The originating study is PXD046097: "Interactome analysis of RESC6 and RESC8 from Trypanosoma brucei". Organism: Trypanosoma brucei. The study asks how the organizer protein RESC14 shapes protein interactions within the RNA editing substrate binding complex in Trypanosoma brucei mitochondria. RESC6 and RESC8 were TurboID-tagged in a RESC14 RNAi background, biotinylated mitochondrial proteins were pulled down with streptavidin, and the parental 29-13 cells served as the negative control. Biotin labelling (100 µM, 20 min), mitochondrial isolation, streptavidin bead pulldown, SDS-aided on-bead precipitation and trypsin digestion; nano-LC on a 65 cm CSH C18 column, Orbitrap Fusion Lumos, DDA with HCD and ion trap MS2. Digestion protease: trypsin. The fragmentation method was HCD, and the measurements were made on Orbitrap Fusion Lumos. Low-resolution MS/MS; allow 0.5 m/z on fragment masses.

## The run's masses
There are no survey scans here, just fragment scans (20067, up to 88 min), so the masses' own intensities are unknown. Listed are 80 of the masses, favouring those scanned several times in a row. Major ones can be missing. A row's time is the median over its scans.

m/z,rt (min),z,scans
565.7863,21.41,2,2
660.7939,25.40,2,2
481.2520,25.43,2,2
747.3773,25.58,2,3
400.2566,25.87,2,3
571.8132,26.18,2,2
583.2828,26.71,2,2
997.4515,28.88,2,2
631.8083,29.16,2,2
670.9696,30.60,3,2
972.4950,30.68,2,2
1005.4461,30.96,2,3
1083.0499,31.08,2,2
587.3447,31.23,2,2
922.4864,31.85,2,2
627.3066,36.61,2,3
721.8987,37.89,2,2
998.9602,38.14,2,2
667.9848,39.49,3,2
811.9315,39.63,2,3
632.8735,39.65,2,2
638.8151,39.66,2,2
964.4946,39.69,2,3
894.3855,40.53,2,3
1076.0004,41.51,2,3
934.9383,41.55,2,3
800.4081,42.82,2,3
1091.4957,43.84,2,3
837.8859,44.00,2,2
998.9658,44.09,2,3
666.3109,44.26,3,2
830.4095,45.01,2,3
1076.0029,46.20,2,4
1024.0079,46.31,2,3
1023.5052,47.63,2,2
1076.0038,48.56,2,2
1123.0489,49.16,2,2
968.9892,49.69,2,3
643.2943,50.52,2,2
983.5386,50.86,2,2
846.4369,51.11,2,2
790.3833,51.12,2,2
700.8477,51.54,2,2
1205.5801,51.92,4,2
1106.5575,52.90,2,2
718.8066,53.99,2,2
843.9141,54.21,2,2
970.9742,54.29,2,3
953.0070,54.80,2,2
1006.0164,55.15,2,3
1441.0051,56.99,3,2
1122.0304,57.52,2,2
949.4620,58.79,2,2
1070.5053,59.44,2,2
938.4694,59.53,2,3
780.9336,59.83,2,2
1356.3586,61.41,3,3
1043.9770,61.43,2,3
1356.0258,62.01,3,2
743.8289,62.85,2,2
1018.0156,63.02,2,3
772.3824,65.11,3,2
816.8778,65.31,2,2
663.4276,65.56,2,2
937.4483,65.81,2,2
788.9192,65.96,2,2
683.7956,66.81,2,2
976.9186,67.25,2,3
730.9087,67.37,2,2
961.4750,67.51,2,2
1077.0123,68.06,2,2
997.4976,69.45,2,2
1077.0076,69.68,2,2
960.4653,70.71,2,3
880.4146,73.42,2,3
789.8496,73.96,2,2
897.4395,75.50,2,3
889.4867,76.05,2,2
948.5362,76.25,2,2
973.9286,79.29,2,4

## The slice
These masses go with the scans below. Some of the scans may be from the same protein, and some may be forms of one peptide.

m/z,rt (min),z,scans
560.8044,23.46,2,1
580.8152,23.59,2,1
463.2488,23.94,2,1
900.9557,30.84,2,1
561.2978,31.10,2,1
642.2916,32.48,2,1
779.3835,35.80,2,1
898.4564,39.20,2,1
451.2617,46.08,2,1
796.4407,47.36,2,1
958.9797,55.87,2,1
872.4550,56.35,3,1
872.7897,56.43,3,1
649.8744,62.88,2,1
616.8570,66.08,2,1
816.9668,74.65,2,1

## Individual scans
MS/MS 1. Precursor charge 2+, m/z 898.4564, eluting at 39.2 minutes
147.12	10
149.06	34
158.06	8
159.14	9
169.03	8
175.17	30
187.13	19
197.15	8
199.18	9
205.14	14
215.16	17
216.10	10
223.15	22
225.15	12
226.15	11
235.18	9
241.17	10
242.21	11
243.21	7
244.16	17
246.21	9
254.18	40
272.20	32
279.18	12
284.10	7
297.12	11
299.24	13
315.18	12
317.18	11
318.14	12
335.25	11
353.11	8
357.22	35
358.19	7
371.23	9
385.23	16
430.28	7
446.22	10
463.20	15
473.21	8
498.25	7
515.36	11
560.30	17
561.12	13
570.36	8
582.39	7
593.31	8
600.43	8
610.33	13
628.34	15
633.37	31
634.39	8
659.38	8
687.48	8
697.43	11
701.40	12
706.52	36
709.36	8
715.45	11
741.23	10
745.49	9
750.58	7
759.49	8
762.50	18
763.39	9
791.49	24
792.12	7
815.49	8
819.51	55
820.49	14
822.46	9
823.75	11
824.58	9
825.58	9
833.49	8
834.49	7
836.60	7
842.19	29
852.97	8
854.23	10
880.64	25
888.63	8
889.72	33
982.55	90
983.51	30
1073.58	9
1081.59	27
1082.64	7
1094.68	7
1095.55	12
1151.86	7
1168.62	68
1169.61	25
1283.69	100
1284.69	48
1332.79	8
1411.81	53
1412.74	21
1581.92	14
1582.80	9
Peptide matches:
1) ITGLKDSVYGEGLQC[+57.0215]R | almost certain
Peaks accounted for: y1 at 175.17, y2 at 335.25, y3 at 463.20, y5 at 633.37, y6 at 762.50, y7 at 819.51, y8 at 982.55, y9 at 1081.59, y10 at 1168.62, y11 at 1283.69, y12 at 1411.81, y12 2+ at 706.52, y14 at 1581.92, y14 2+ at 791.49, y15 2+ at 842.19, b2 at 215.16, b3 at 272.20, b4 at 385.23, b6 at 628.34, b7 at 715.45, b11 2+ at 582.39, y2-H2O at 317.18, y3-NH3 at 446.22, b2-H2O at 197.15, b3-H2O at 254.18, b7-H2O at 697.43, a2 at 187.13, a3 at 244.16, a6 at 600.43, a7 at 687.48, prec-H2O 2+ at 889.72, y5 M+1 at 634.39, y6 M+1 at 763.39, y7 M+1 at 820.49, y8 M+1 at 983.51, y9 M+1 at 1082.64, y10 M+1 at 1169.61, y11 M+1 at 1284.69, y12 M+1 at 1412.74, y14 M+1 at 1582.80

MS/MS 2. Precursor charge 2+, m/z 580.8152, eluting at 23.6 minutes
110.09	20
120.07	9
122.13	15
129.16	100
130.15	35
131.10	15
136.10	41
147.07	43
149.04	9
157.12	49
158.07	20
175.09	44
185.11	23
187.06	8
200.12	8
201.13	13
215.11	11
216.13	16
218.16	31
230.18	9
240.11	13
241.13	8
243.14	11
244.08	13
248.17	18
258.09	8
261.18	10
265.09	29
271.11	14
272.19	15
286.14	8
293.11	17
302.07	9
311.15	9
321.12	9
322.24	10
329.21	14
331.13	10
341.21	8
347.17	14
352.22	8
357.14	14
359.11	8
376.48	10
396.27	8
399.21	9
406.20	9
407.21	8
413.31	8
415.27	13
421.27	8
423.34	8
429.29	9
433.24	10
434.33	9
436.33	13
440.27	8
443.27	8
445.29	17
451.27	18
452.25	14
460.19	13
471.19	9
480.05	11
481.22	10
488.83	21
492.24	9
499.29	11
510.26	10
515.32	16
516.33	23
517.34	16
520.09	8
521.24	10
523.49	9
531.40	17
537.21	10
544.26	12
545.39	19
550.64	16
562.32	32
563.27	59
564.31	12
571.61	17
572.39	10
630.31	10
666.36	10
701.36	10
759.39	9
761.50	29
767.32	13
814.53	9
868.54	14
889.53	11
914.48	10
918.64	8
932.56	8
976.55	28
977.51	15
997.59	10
Peptide matches:
1) ALSKDDAIEAK | almost certain
Peaks accounted for: y1 at 147.07, y2 at 218.16, y3 at 347.17, y4 at 460.19, y5 at 531.40, y7 at 761.50, y8 at 889.53, y9 at 976.55, b2 at 185.11, b3 at 272.19, b5 at 515.32, b6 at 630.31, b7 at 701.36, b8 at 814.53, y1-H2O at 129.16, y2-H2O at 200.12, a2 at 157.12, a3 at 244.08, y9 M+1 at 977.51

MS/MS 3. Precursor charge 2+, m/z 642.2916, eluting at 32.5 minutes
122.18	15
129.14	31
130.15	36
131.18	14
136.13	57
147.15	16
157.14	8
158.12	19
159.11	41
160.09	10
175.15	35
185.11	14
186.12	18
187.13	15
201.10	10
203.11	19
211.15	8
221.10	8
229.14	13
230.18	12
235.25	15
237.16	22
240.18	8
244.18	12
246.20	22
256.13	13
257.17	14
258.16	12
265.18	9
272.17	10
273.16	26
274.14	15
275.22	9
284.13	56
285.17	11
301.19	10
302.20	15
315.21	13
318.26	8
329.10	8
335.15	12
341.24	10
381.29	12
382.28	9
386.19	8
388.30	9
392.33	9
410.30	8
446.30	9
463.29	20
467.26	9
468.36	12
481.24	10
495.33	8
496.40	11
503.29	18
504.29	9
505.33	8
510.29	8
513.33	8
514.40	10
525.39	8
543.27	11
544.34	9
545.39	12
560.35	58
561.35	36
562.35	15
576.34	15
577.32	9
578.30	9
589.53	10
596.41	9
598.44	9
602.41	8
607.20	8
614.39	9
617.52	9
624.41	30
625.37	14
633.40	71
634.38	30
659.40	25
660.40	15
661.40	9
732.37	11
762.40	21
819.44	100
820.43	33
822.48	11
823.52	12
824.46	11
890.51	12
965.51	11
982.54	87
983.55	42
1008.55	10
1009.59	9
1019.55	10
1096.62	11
Against scan 1, this peptide measures about 512.33 Da lighter. Shared peaks include scan 1's y2, y3, y6, y7 and y8. Moved by the same mass: that scan's b7 to 203.11 (b2 here).
Peptide matches:
1) DSVYGEGLQC[+57.0215]R | almost certain
Peaks accounted for: y2 at 335.15, y3 at 463.29, y4 at 576.34, y6 at 762.40, y7 at 819.44, y7 2+ at 410.30, y8 at 982.54, b2 at 203.11, b3 at 302.20, y1-H2O at 157.14, y1-NH3 at 158.12, y8-NH3 at 965.51, b2-H2O at 185.11, b3-H2O at 284.13, y1 or a2 at 175.15, imm. Y at 136.13, y7 M+1 at 820.43, y8 M+1 at 983.55

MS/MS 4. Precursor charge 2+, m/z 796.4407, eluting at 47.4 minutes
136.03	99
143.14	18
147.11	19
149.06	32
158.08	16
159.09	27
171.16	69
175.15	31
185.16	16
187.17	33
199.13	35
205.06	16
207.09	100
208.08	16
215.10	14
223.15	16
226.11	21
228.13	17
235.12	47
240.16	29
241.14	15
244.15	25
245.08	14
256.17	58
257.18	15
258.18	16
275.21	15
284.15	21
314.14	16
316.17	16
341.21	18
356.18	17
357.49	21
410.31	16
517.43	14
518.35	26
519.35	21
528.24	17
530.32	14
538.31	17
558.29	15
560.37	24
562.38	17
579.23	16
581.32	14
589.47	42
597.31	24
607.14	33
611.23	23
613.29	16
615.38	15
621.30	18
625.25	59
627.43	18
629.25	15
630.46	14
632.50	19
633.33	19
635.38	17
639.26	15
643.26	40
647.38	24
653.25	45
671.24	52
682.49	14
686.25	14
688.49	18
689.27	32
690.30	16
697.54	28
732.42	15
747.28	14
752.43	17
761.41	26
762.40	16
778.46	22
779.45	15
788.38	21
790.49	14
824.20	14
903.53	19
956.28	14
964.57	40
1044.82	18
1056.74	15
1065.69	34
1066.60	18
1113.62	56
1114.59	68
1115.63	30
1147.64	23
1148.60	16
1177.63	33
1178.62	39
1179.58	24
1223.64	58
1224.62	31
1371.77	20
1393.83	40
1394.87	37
Peptide matches:
1) VVGLGTTGLFENEKK | almost certain
Peaks accounted for: y1 at 147.11, y2 at 275.21, y4 at 518.35, y5 at 647.38, y8 at 964.57, y9 at 1065.69, y11 at 1223.64, y13 at 1393.83, y13 2+ at 697.54, b2 at 199.13, b3 at 256.17, y2-NH3 at 258.18, a2 at 171.16, a3 at 228.13, a4 at 341.21, y9 M+1 at 1066.60, y11 M+1 at 1224.62, y13 M+1 at 1394.87

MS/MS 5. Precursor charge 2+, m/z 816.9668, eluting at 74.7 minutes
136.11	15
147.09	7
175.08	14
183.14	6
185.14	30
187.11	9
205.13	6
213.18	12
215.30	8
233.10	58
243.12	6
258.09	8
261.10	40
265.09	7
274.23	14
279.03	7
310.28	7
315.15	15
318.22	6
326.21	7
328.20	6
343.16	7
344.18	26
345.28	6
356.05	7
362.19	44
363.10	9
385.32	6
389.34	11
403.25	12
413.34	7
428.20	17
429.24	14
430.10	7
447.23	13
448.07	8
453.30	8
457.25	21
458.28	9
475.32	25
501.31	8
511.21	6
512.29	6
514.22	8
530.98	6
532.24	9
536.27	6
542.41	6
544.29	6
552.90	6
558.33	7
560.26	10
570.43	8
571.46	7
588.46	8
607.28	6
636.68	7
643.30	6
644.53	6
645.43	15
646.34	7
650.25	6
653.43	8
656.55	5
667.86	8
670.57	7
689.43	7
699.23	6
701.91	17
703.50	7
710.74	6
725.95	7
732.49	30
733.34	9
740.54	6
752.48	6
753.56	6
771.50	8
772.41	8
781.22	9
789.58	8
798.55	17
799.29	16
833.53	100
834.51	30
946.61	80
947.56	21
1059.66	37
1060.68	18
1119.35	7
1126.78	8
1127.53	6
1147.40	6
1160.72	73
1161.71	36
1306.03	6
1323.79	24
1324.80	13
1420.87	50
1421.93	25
Peptide matches:
1) LVPYTLITSLEEVR | almost certain
Peaks accounted for: y1 at 175.08, y2 at 274.23, y3 at 403.25, y4 at 532.24, y5 at 645.43, y6 at 732.49, y7 at 833.53, y8 at 946.61, y9 at 1059.66, y10 at 1160.72, y11 at 1323.79, y12 at 1420.87, b2 at 213.18, b3 at 310.28, y3-H2O at 385.32, y12-H2O 2+ at 701.91, a2 at 185.14, imm. Y at 136.11, y5 M+1 at 646.34, y6 M+1 at 733.34, y7 M+1 at 834.51, y8 M+1 at 947.56, y9 M+1 at 1060.68, y10 M+1 at 1161.71, y11 M+1 at 1324.80, y12 M+1 at 1421.93

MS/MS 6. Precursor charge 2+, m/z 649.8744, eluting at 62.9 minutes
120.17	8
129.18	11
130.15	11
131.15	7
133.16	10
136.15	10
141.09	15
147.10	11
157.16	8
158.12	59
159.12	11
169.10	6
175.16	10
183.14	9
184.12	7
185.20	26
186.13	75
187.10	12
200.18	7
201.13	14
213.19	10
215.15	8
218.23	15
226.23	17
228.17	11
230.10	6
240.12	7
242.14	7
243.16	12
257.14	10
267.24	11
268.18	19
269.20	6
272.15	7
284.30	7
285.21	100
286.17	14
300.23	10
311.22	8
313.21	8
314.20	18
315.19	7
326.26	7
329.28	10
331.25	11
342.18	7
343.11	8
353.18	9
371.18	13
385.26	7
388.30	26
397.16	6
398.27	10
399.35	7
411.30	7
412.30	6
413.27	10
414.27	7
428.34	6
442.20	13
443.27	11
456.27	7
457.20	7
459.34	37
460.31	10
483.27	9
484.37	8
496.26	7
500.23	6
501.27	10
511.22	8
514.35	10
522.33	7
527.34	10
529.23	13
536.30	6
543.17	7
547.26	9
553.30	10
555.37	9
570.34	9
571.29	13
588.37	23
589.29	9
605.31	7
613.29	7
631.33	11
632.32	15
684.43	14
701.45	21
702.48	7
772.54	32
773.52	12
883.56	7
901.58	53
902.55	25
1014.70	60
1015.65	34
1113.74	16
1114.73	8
Peptide matches:
1) NAVIEALEAGLAK | almost certain
Peaks accounted for: y1 at 147.10, y2 at 218.23, y3 at 331.25, y4 at 388.30, y5 at 459.34, y6 at 588.37, y7 at 701.45, y8 at 772.54, y9 at 901.58, y10 at 1014.70, y11 at 1113.74, b2 at 186.13, b3 at 285.21, b4 at 398.27, b5 at 527.34, y1-H2O at 129.18, y1-NH3 at 130.15, y2-H2O at 200.18, y2-NH3 at 201.13, y3-H2O at 313.21, y7-NH3 at 684.43, b2-NH3 at 169.10, b3-H2O at 267.24, b3-NH3 at 268.18, a2 at 158.12, a3 at 257.14, y6-H2O or a6 at 570.34, y5 M+1 at 460.31, y6 M+1 at 589.29, y7 M+1 at 702.48, y8 M+1 at 773.52, y9 M+1 at 902.55, y10 M+1 at 1015.65, y11 M+1 at 1114.73

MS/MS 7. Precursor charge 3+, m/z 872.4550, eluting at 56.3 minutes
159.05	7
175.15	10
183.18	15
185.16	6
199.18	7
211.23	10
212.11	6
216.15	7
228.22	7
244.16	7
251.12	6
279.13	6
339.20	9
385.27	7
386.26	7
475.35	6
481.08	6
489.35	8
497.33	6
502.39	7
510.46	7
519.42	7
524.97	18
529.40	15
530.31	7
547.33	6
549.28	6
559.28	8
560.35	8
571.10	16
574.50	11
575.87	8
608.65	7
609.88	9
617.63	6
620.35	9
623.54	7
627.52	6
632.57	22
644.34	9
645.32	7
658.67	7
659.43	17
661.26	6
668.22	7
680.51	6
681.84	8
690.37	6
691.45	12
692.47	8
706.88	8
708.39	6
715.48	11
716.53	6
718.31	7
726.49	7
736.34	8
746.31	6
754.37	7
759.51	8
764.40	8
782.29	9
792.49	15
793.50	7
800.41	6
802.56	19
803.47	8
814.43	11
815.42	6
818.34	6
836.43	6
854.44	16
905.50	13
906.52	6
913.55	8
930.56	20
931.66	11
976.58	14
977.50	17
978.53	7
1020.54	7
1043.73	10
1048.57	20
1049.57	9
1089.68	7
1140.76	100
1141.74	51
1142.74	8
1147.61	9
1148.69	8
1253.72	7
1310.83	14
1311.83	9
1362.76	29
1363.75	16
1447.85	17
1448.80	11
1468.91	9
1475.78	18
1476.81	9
Peptide matches:
1) GLRDDEQYAVSAGLPIQSADVALAR | almost certain
Peaks accounted for: y1 at 175.15, y5 at 529.40, y7 at 715.48, y8 at 802.56, y9 at 930.56, y10 at 1043.73, y11 at 1140.76, y11 2+ at 571.10, y12 at 1253.72, y13 at 1310.83, y14 2+ at 691.45, y15 at 1468.91, b7 at 814.43, b8 at 977.50, b8 2+ at 489.35, b9 at 1048.57, b9 2+ at 524.97, b10 at 1147.61, b10 2+ at 574.50, b13 at 1362.76, b13 2+ at 681.84, b14 at 1475.78, y2-H2O at 228.22, y9-NH3 at 913.55, a9 at 1020.54, y6 or b12-H2O 2+ at 644.34, y7 M+1 at 716.53, y8 M+1 at 803.47, b7 M+1 at 815.42, y9 M+1 at 931.66, b8 M+1 at 978.53, b9 M+1 at 1049.57, y11 M+1 at 1141.74, b10 M+1 at 1148.69, y13 M+1 at 1311.83, b13 M+1 at 1363.75, b14 M+1 at 1476.81

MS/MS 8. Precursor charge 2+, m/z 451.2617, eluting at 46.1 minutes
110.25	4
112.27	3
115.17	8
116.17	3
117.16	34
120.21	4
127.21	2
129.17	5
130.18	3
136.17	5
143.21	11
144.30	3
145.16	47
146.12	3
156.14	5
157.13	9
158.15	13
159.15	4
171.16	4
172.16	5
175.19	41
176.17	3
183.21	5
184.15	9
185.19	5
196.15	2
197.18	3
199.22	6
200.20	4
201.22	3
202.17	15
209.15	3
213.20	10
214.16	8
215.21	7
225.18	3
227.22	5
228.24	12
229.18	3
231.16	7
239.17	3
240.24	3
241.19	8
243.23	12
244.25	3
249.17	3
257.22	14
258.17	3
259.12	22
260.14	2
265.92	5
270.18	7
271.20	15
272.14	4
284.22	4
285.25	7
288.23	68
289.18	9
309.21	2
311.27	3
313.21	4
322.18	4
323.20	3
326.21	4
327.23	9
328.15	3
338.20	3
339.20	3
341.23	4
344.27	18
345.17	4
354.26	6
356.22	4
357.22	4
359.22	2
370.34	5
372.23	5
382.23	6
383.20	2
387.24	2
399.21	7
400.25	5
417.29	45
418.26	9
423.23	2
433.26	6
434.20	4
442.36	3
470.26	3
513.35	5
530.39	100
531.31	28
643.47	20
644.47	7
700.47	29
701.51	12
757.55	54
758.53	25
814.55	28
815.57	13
Peptide matches:
1) SGGGLLELR | almost certain
Peaks accounted for: y1 at 175.19, y2 at 288.23, y3 at 417.29, y4 at 530.39, y5 at 643.47, y6 at 700.47, y7 at 757.55, y8 at 814.55, b2 at 145.16, b3 at 202.17, b4 at 259.12, b5 at 372.23, y1-H2O at 157.13, y1-NH3 at 158.15, y2-NH3 at 271.20, y4-NH3 at 513.35, b3-H2O at 184.15, b4-H2O at 241.19, b5-H2O at 354.26, a2 at 117.16, a5 at 344.27, y3 M+1 at 418.26, y4 M+1 at 531.31, y5 M+1 at 644.47, y6 M+1 at 701.51, y7 M+1 at 758.53, y8 M+1 at 815.57

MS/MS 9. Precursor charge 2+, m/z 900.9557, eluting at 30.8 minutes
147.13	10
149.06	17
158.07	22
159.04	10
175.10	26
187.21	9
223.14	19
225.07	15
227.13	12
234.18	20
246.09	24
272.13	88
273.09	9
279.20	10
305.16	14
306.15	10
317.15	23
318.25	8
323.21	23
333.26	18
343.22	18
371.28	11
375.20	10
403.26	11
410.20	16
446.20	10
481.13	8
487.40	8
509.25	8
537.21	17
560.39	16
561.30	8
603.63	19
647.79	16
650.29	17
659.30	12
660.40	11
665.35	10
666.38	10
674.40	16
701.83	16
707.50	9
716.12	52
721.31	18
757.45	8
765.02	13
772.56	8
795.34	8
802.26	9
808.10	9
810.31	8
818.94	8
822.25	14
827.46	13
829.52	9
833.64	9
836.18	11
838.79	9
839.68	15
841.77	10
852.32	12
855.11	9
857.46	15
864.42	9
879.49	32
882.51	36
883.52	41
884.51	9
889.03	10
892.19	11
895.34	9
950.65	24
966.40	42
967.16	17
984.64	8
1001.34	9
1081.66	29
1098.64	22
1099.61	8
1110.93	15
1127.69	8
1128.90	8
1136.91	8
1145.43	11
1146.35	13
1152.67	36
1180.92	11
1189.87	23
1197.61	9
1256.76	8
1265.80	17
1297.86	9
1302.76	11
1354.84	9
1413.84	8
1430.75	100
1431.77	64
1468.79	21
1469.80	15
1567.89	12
Peptide matches:
1) SALVPSASREEPEDVSK | almost certain
Peaks accounted for: y1 at 147.13, y2 at 234.18, y3 at 333.26, y6 at 674.40, y13 at 1430.75, y13 2+ at 716.12, y16 2+ at 857.46, b3 at 272.13, b4 at 371.28, b11 at 1127.69, b14 at 1468.79, b15 at 1567.89, y13-NH3 at 1413.84, a4 at 343.22, prec-H2O 2+ at 892.19, y13 M+1 at 1431.77, b14 M+1 at 1469.80

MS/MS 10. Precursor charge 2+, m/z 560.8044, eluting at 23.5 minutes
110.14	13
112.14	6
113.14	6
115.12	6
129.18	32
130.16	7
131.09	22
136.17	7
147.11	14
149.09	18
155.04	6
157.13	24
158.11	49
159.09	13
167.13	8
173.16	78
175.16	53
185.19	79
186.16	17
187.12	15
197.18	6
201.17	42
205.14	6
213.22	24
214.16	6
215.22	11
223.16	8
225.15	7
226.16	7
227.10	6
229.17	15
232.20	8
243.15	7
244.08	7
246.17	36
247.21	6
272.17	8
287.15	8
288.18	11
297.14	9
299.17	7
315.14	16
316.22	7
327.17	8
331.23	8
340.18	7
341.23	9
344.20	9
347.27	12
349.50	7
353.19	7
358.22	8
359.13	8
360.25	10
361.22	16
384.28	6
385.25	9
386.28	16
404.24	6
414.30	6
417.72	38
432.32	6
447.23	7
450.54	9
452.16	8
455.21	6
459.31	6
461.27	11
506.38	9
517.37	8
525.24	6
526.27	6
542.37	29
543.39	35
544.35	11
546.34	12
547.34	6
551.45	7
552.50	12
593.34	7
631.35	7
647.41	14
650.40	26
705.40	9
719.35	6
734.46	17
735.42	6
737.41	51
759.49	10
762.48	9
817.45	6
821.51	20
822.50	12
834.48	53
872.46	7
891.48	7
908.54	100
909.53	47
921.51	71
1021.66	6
Peptide matches:
1) VLSSSTSQVGR | almost certain
Peaks accounted for: y1 at 175.16, y2 at 232.20, y3 at 331.23, y4 at 459.31, y5 at 546.34, y6 at 647.41, y7 at 734.46, y8 at 821.51, y9 at 908.54, y10 at 1021.66, b2 at 213.22, y1-NH3 at 158.11, y2-NH3 at 215.22, y9-NH3 at 891.48, b9-NH3 at 872.46, a2 at 185.19, a8 at 762.48, y7 M+1 at 735.42, y8 M+1 at 822.50, y9 M+1 at 909.53

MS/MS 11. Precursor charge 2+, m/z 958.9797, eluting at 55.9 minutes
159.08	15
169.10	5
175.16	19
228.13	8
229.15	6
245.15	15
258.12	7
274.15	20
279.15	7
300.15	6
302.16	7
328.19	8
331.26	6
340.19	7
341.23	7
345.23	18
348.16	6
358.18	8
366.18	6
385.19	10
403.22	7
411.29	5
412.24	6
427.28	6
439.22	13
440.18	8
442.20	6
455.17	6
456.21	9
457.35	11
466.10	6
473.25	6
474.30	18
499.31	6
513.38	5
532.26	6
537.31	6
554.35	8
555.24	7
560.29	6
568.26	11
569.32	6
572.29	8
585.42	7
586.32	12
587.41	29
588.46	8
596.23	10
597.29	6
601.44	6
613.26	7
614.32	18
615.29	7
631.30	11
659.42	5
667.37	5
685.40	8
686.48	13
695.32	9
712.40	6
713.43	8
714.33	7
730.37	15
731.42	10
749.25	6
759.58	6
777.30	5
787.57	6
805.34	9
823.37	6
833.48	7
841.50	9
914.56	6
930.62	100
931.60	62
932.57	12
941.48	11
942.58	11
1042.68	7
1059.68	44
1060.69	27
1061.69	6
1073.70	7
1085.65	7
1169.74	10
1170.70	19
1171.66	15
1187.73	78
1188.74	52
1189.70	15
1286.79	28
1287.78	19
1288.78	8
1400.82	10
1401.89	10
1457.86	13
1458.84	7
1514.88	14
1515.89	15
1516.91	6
Peptide matches:
1) SADEGGNVQEPFVLEAVR | almost certain
Peaks accounted for: y1 at 175.16, y3 at 345.23, y4 at 474.30, y5 at 587.41, y6 at 686.48, y7 at 833.48, y8 at 930.62, y9 at 1059.68, y10 at 1187.73, y11 at 1286.79, y12 at 1400.82, y13 at 1457.86, y14 at 1514.88, b2 at 159.08, b4 at 403.22, b7 at 631.30, b8 at 730.37, y3-NH3 at 328.19, y9-NH3 at 1042.68, y10-H2O at 1169.74, y10-NH3 at 1170.70, b4-H2O at 385.19, b5-H2O at 442.20, b6-H2O at 499.31, b7-H2O at 613.26, b7-NH3 at 614.32, b8-H2O at 712.40, b8-NH3 at 713.43, b3 or y2 at 274.15, y5 M+1 at 588.46, b7-NH3 M+1 at 615.29, y8 M+1 at 931.60, y9 M+1 at 1060.69, y10-NH3 M+1 at 1171.66, y10 M+1 at 1188.74, y11 M+1 at 1287.78, y12 M+1 at 1401.89, y13 M+1 at 1458.84, y14 M+1 at 1515.89

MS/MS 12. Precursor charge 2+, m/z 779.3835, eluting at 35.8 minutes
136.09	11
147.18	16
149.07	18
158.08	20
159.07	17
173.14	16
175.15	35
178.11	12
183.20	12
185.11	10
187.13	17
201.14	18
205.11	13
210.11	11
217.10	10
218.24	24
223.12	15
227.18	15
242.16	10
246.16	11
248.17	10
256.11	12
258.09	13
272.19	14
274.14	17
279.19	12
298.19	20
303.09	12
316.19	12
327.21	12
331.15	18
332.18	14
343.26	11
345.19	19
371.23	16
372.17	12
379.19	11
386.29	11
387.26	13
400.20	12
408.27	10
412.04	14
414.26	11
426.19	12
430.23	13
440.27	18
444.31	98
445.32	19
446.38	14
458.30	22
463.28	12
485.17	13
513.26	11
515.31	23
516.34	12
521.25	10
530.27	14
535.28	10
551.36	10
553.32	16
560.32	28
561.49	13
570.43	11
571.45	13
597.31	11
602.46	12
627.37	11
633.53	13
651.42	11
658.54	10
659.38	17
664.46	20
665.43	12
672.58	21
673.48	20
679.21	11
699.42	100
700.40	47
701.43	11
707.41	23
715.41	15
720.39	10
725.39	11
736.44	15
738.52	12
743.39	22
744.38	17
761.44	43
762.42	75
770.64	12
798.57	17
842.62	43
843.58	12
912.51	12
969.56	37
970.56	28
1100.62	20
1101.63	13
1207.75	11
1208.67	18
Peptide matches:
1) LSEGAMGNVPSAPEAK | almost certain
Peaks accounted for: y1 at 147.18, y2 at 218.24, y4 at 444.31, y5 at 515.31, y6 at 602.46, y7 at 699.42, y8 at 798.57, y9 at 912.51, y10 at 969.56, y11 at 1100.62, b2 at 201.14, b4 at 387.26, b5 at 458.30, b2-H2O at 183.20, b5-H2O at 440.27, b8-NH3 at 743.39, a2 at 173.14, a5 at 430.23, prec-H2O 2+ at 770.64, y4 M+1 at 445.32, y7 M+1 at 700.40, y10 M+1 at 970.56, y11 M+1 at 1101.63

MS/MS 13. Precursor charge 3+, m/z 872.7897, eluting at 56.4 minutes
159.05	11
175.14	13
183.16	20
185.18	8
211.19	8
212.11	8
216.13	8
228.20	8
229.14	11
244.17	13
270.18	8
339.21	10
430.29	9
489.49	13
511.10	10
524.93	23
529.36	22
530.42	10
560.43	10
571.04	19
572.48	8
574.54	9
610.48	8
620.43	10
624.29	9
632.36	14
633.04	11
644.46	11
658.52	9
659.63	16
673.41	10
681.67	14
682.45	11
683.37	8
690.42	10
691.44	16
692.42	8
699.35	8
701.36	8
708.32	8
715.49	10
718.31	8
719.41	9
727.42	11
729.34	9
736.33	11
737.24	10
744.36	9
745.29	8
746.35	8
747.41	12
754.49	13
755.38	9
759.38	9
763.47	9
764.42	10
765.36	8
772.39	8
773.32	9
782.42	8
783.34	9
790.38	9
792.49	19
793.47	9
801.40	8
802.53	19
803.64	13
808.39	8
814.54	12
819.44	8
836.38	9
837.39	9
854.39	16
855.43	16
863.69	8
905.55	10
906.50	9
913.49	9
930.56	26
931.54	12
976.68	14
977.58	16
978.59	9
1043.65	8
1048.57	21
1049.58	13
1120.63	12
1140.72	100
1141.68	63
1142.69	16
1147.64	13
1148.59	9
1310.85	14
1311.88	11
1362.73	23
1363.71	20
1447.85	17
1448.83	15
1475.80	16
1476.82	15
Peptide matches:
1) GLRDDEQYAVSAGLPIQSADVALAR at M+1 | almost certain
Peaks accounted for: y1 at 175.14, y4 at 430.29, y6 at 644.46, y7 at 715.49, y8 at 802.53, y9 at 930.56, y10 at 1043.65, y11 at 1140.72, y11 2+ at 571.04, y13 at 1310.85, y14 2+ at 691.44, b7 at 814.54, b8 2+ at 489.49, b9 at 1048.57, b9 2+ at 524.93, b10 at 1147.64, b10 2+ at 574.54, b13 at 1362.73, b14 at 1475.80, y2-H2O at 228.20, b5-H2O 2+ at 270.18, y5 or a5 at 529.36, b8 or b19-H2O 2+ at 977.58, y9 M+1 at 931.54, b9 M+1 at 1049.58, y11 M+1 at 1141.68, b10 M+1 at 1148.59, y13 M+1 at 1311.88, b13 M+1 at 1363.71, b14 M+1 at 1476.82

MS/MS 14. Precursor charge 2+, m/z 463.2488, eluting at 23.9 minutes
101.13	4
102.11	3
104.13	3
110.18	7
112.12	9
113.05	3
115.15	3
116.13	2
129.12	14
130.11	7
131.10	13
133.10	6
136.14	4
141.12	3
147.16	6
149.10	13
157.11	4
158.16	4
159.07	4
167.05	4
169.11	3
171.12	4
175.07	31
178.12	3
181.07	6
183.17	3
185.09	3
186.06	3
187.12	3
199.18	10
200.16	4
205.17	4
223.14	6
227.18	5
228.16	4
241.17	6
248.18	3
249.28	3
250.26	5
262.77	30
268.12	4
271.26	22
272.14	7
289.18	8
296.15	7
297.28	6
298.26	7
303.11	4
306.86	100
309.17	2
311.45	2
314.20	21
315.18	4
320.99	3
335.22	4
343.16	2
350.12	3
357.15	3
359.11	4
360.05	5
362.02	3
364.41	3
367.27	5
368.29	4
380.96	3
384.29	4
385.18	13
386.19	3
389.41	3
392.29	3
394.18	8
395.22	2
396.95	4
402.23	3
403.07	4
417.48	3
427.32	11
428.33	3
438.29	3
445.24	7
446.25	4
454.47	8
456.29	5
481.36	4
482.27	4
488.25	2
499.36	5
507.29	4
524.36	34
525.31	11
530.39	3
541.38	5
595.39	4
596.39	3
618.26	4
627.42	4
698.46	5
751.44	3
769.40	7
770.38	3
Peptide matches: no reliable match

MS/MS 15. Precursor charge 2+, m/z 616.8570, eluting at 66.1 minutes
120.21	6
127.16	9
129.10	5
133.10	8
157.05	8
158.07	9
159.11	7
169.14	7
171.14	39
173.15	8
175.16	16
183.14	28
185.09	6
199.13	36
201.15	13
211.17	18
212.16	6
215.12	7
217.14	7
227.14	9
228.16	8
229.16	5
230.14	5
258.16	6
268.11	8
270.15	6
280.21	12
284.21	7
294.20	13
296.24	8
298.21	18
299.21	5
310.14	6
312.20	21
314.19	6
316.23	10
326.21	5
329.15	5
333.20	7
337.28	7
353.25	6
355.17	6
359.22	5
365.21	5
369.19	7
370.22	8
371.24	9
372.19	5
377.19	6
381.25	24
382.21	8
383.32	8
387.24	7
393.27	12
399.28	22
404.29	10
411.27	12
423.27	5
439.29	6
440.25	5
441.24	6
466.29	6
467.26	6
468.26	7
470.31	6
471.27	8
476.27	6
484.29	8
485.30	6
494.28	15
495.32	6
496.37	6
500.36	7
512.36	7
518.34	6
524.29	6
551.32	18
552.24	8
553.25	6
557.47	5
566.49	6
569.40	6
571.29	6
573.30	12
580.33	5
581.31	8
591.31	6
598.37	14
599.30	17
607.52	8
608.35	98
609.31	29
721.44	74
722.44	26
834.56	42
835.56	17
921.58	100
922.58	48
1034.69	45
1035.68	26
Peptide matches:
1) TPLSLLGFATGR | almost certain
Peaks accounted for: y1 at 175.16, y3 at 333.20, y4 at 404.29, y5 at 551.32, y6 at 608.35, y7 at 721.44, y8 at 834.56, y9 at 921.58, y10 at 1034.69, b2 at 199.13, b3 at 312.20, b4 at 399.28, b5 at 512.36, y1-NH3 at 158.07, y2-NH3 at 215.12, y3-NH3 at 316.23, y4-NH3 at 387.24, y6-NH3 at 591.31, b3-H2O at 294.20, b4-H2O at 381.25, b5-H2O at 494.28, a2 at 171.14, a3 at 284.21, a4 at 371.24, a5 at 484.29, imm. F at 120.21, b4-H2O M+1 at 382.21, y5 M+1 at 552.24, y6 M+1 at 609.31, y7 M+1 at 722.44, y8 M+1 at 835.56, y9 M+1 at 922.58, y10 M+1 at 1035.68

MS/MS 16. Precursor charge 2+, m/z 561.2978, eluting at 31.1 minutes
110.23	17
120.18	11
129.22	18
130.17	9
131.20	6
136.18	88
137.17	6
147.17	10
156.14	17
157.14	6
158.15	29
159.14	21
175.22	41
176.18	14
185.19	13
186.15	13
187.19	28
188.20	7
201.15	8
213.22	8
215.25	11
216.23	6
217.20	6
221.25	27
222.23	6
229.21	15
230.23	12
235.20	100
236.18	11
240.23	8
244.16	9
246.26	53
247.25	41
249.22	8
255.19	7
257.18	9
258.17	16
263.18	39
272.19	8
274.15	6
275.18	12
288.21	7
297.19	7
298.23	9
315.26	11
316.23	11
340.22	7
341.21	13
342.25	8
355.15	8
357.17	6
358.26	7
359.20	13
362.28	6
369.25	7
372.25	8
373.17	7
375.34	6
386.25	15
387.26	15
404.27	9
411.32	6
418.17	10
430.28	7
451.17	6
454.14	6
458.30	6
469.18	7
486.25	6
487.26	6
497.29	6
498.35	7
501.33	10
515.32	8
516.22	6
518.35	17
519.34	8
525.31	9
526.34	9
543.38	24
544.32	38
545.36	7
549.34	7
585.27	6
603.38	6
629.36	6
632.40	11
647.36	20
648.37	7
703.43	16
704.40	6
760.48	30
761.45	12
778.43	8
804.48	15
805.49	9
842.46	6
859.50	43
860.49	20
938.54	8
Peptide matches:
1) YVVLENEQK | almost certain
Peaks accounted for: y1 at 147.17, y2 at 275.18, y3 at 404.27, y4 at 518.35, y5 at 647.36, y6 at 760.48, y7 at 859.50, y7 2+ at 430.28, b2 at 263.18, b3 at 362.28, y2-H2O at 257.18, y2-NH3 at 258.17, y3-H2O at 386.25, y3-NH3 at 387.26, y4-NH3 at 501.33, y5-H2O at 629.36, y7-NH3 at 842.46, a2 at 235.20, y5 M+1 at 648.37, y6 M+1 at 761.45, y7 M+1 at 860.49

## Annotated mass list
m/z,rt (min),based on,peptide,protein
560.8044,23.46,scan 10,VLSSSTSQVGR,Trichohyalin-plectin-homology domain-containing protein (Q386E1)
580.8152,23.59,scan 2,ALSKDDAIEAK,Trichohyalin-plectin-homology domain-containing protein (Q386E1)
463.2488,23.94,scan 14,unlabelled,-
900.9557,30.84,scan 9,SALVPSASREEPEDVSK,Uncharacterized protein (Q38DN4)
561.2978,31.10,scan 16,YVVLENEQK,Tb08.4A8.510
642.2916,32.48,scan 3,DSVYGEGLQC[+57.0215]R,Tb08.4A8.510
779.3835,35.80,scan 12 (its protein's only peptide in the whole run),LSEGAMGNVPSAPEAK,Tb05.1P6.910 (rests on one peptide)
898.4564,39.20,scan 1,ITGLKDSVYGEGLQC[+57.0215]R,Tb08.4A8.510
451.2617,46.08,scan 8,SGGGLLELR,Tb08.4A8.510
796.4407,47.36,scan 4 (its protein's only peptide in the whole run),VVGLGTTGLFENEKK,Tb08.5H5.330 (rests on one peptide)
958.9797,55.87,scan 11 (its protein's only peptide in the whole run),SADEGGNVQEPFVLEAVR,Tb06.26G9.270 (rests on one peptide)
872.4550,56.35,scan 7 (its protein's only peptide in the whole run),GLRDDEQYAVSAGLPIQSADVALAR,Transmembrane protein (Q383X2) (rests on one peptide)
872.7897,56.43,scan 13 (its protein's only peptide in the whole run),GLRDDEQYAVSAGLPIQSADVALAR at M+1,Transmembrane protein (Q383X2) (rests on one peptide)
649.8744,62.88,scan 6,NAVIEALEAGLAK,Uncharacterized protein (Q38DN4)
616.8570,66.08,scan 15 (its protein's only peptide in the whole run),TPLSLLGFATGR,GRESAG 4.2 (rests on one peptide)
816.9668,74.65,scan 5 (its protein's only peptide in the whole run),LVPYTLITSLEEVR,"DNA ligase, putative (Q384Z5) (rests on one peptide)"

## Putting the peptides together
- Scans 1, 3, 8 and 16: 4 peptides of Prohibitin (Tb08.4A8.510, Q57UX1). These scans cover residues 39-54, 195-203 and 228-236 of its 277 residues.
- Scans 2 and 10: 2 peptides of Trichohyalin-plectin-homology domain-containing protein (Tb11.02.1190, Q386E1). These scans cover residues 10-20 and 233-243 of its 515 residues.
- Scans 6 and 9: 2 peptides of Uncharacterized protein (Tb09.211.2700, Q38DN4). These scans cover residues 300-316 and 354-366 of its 438 residues.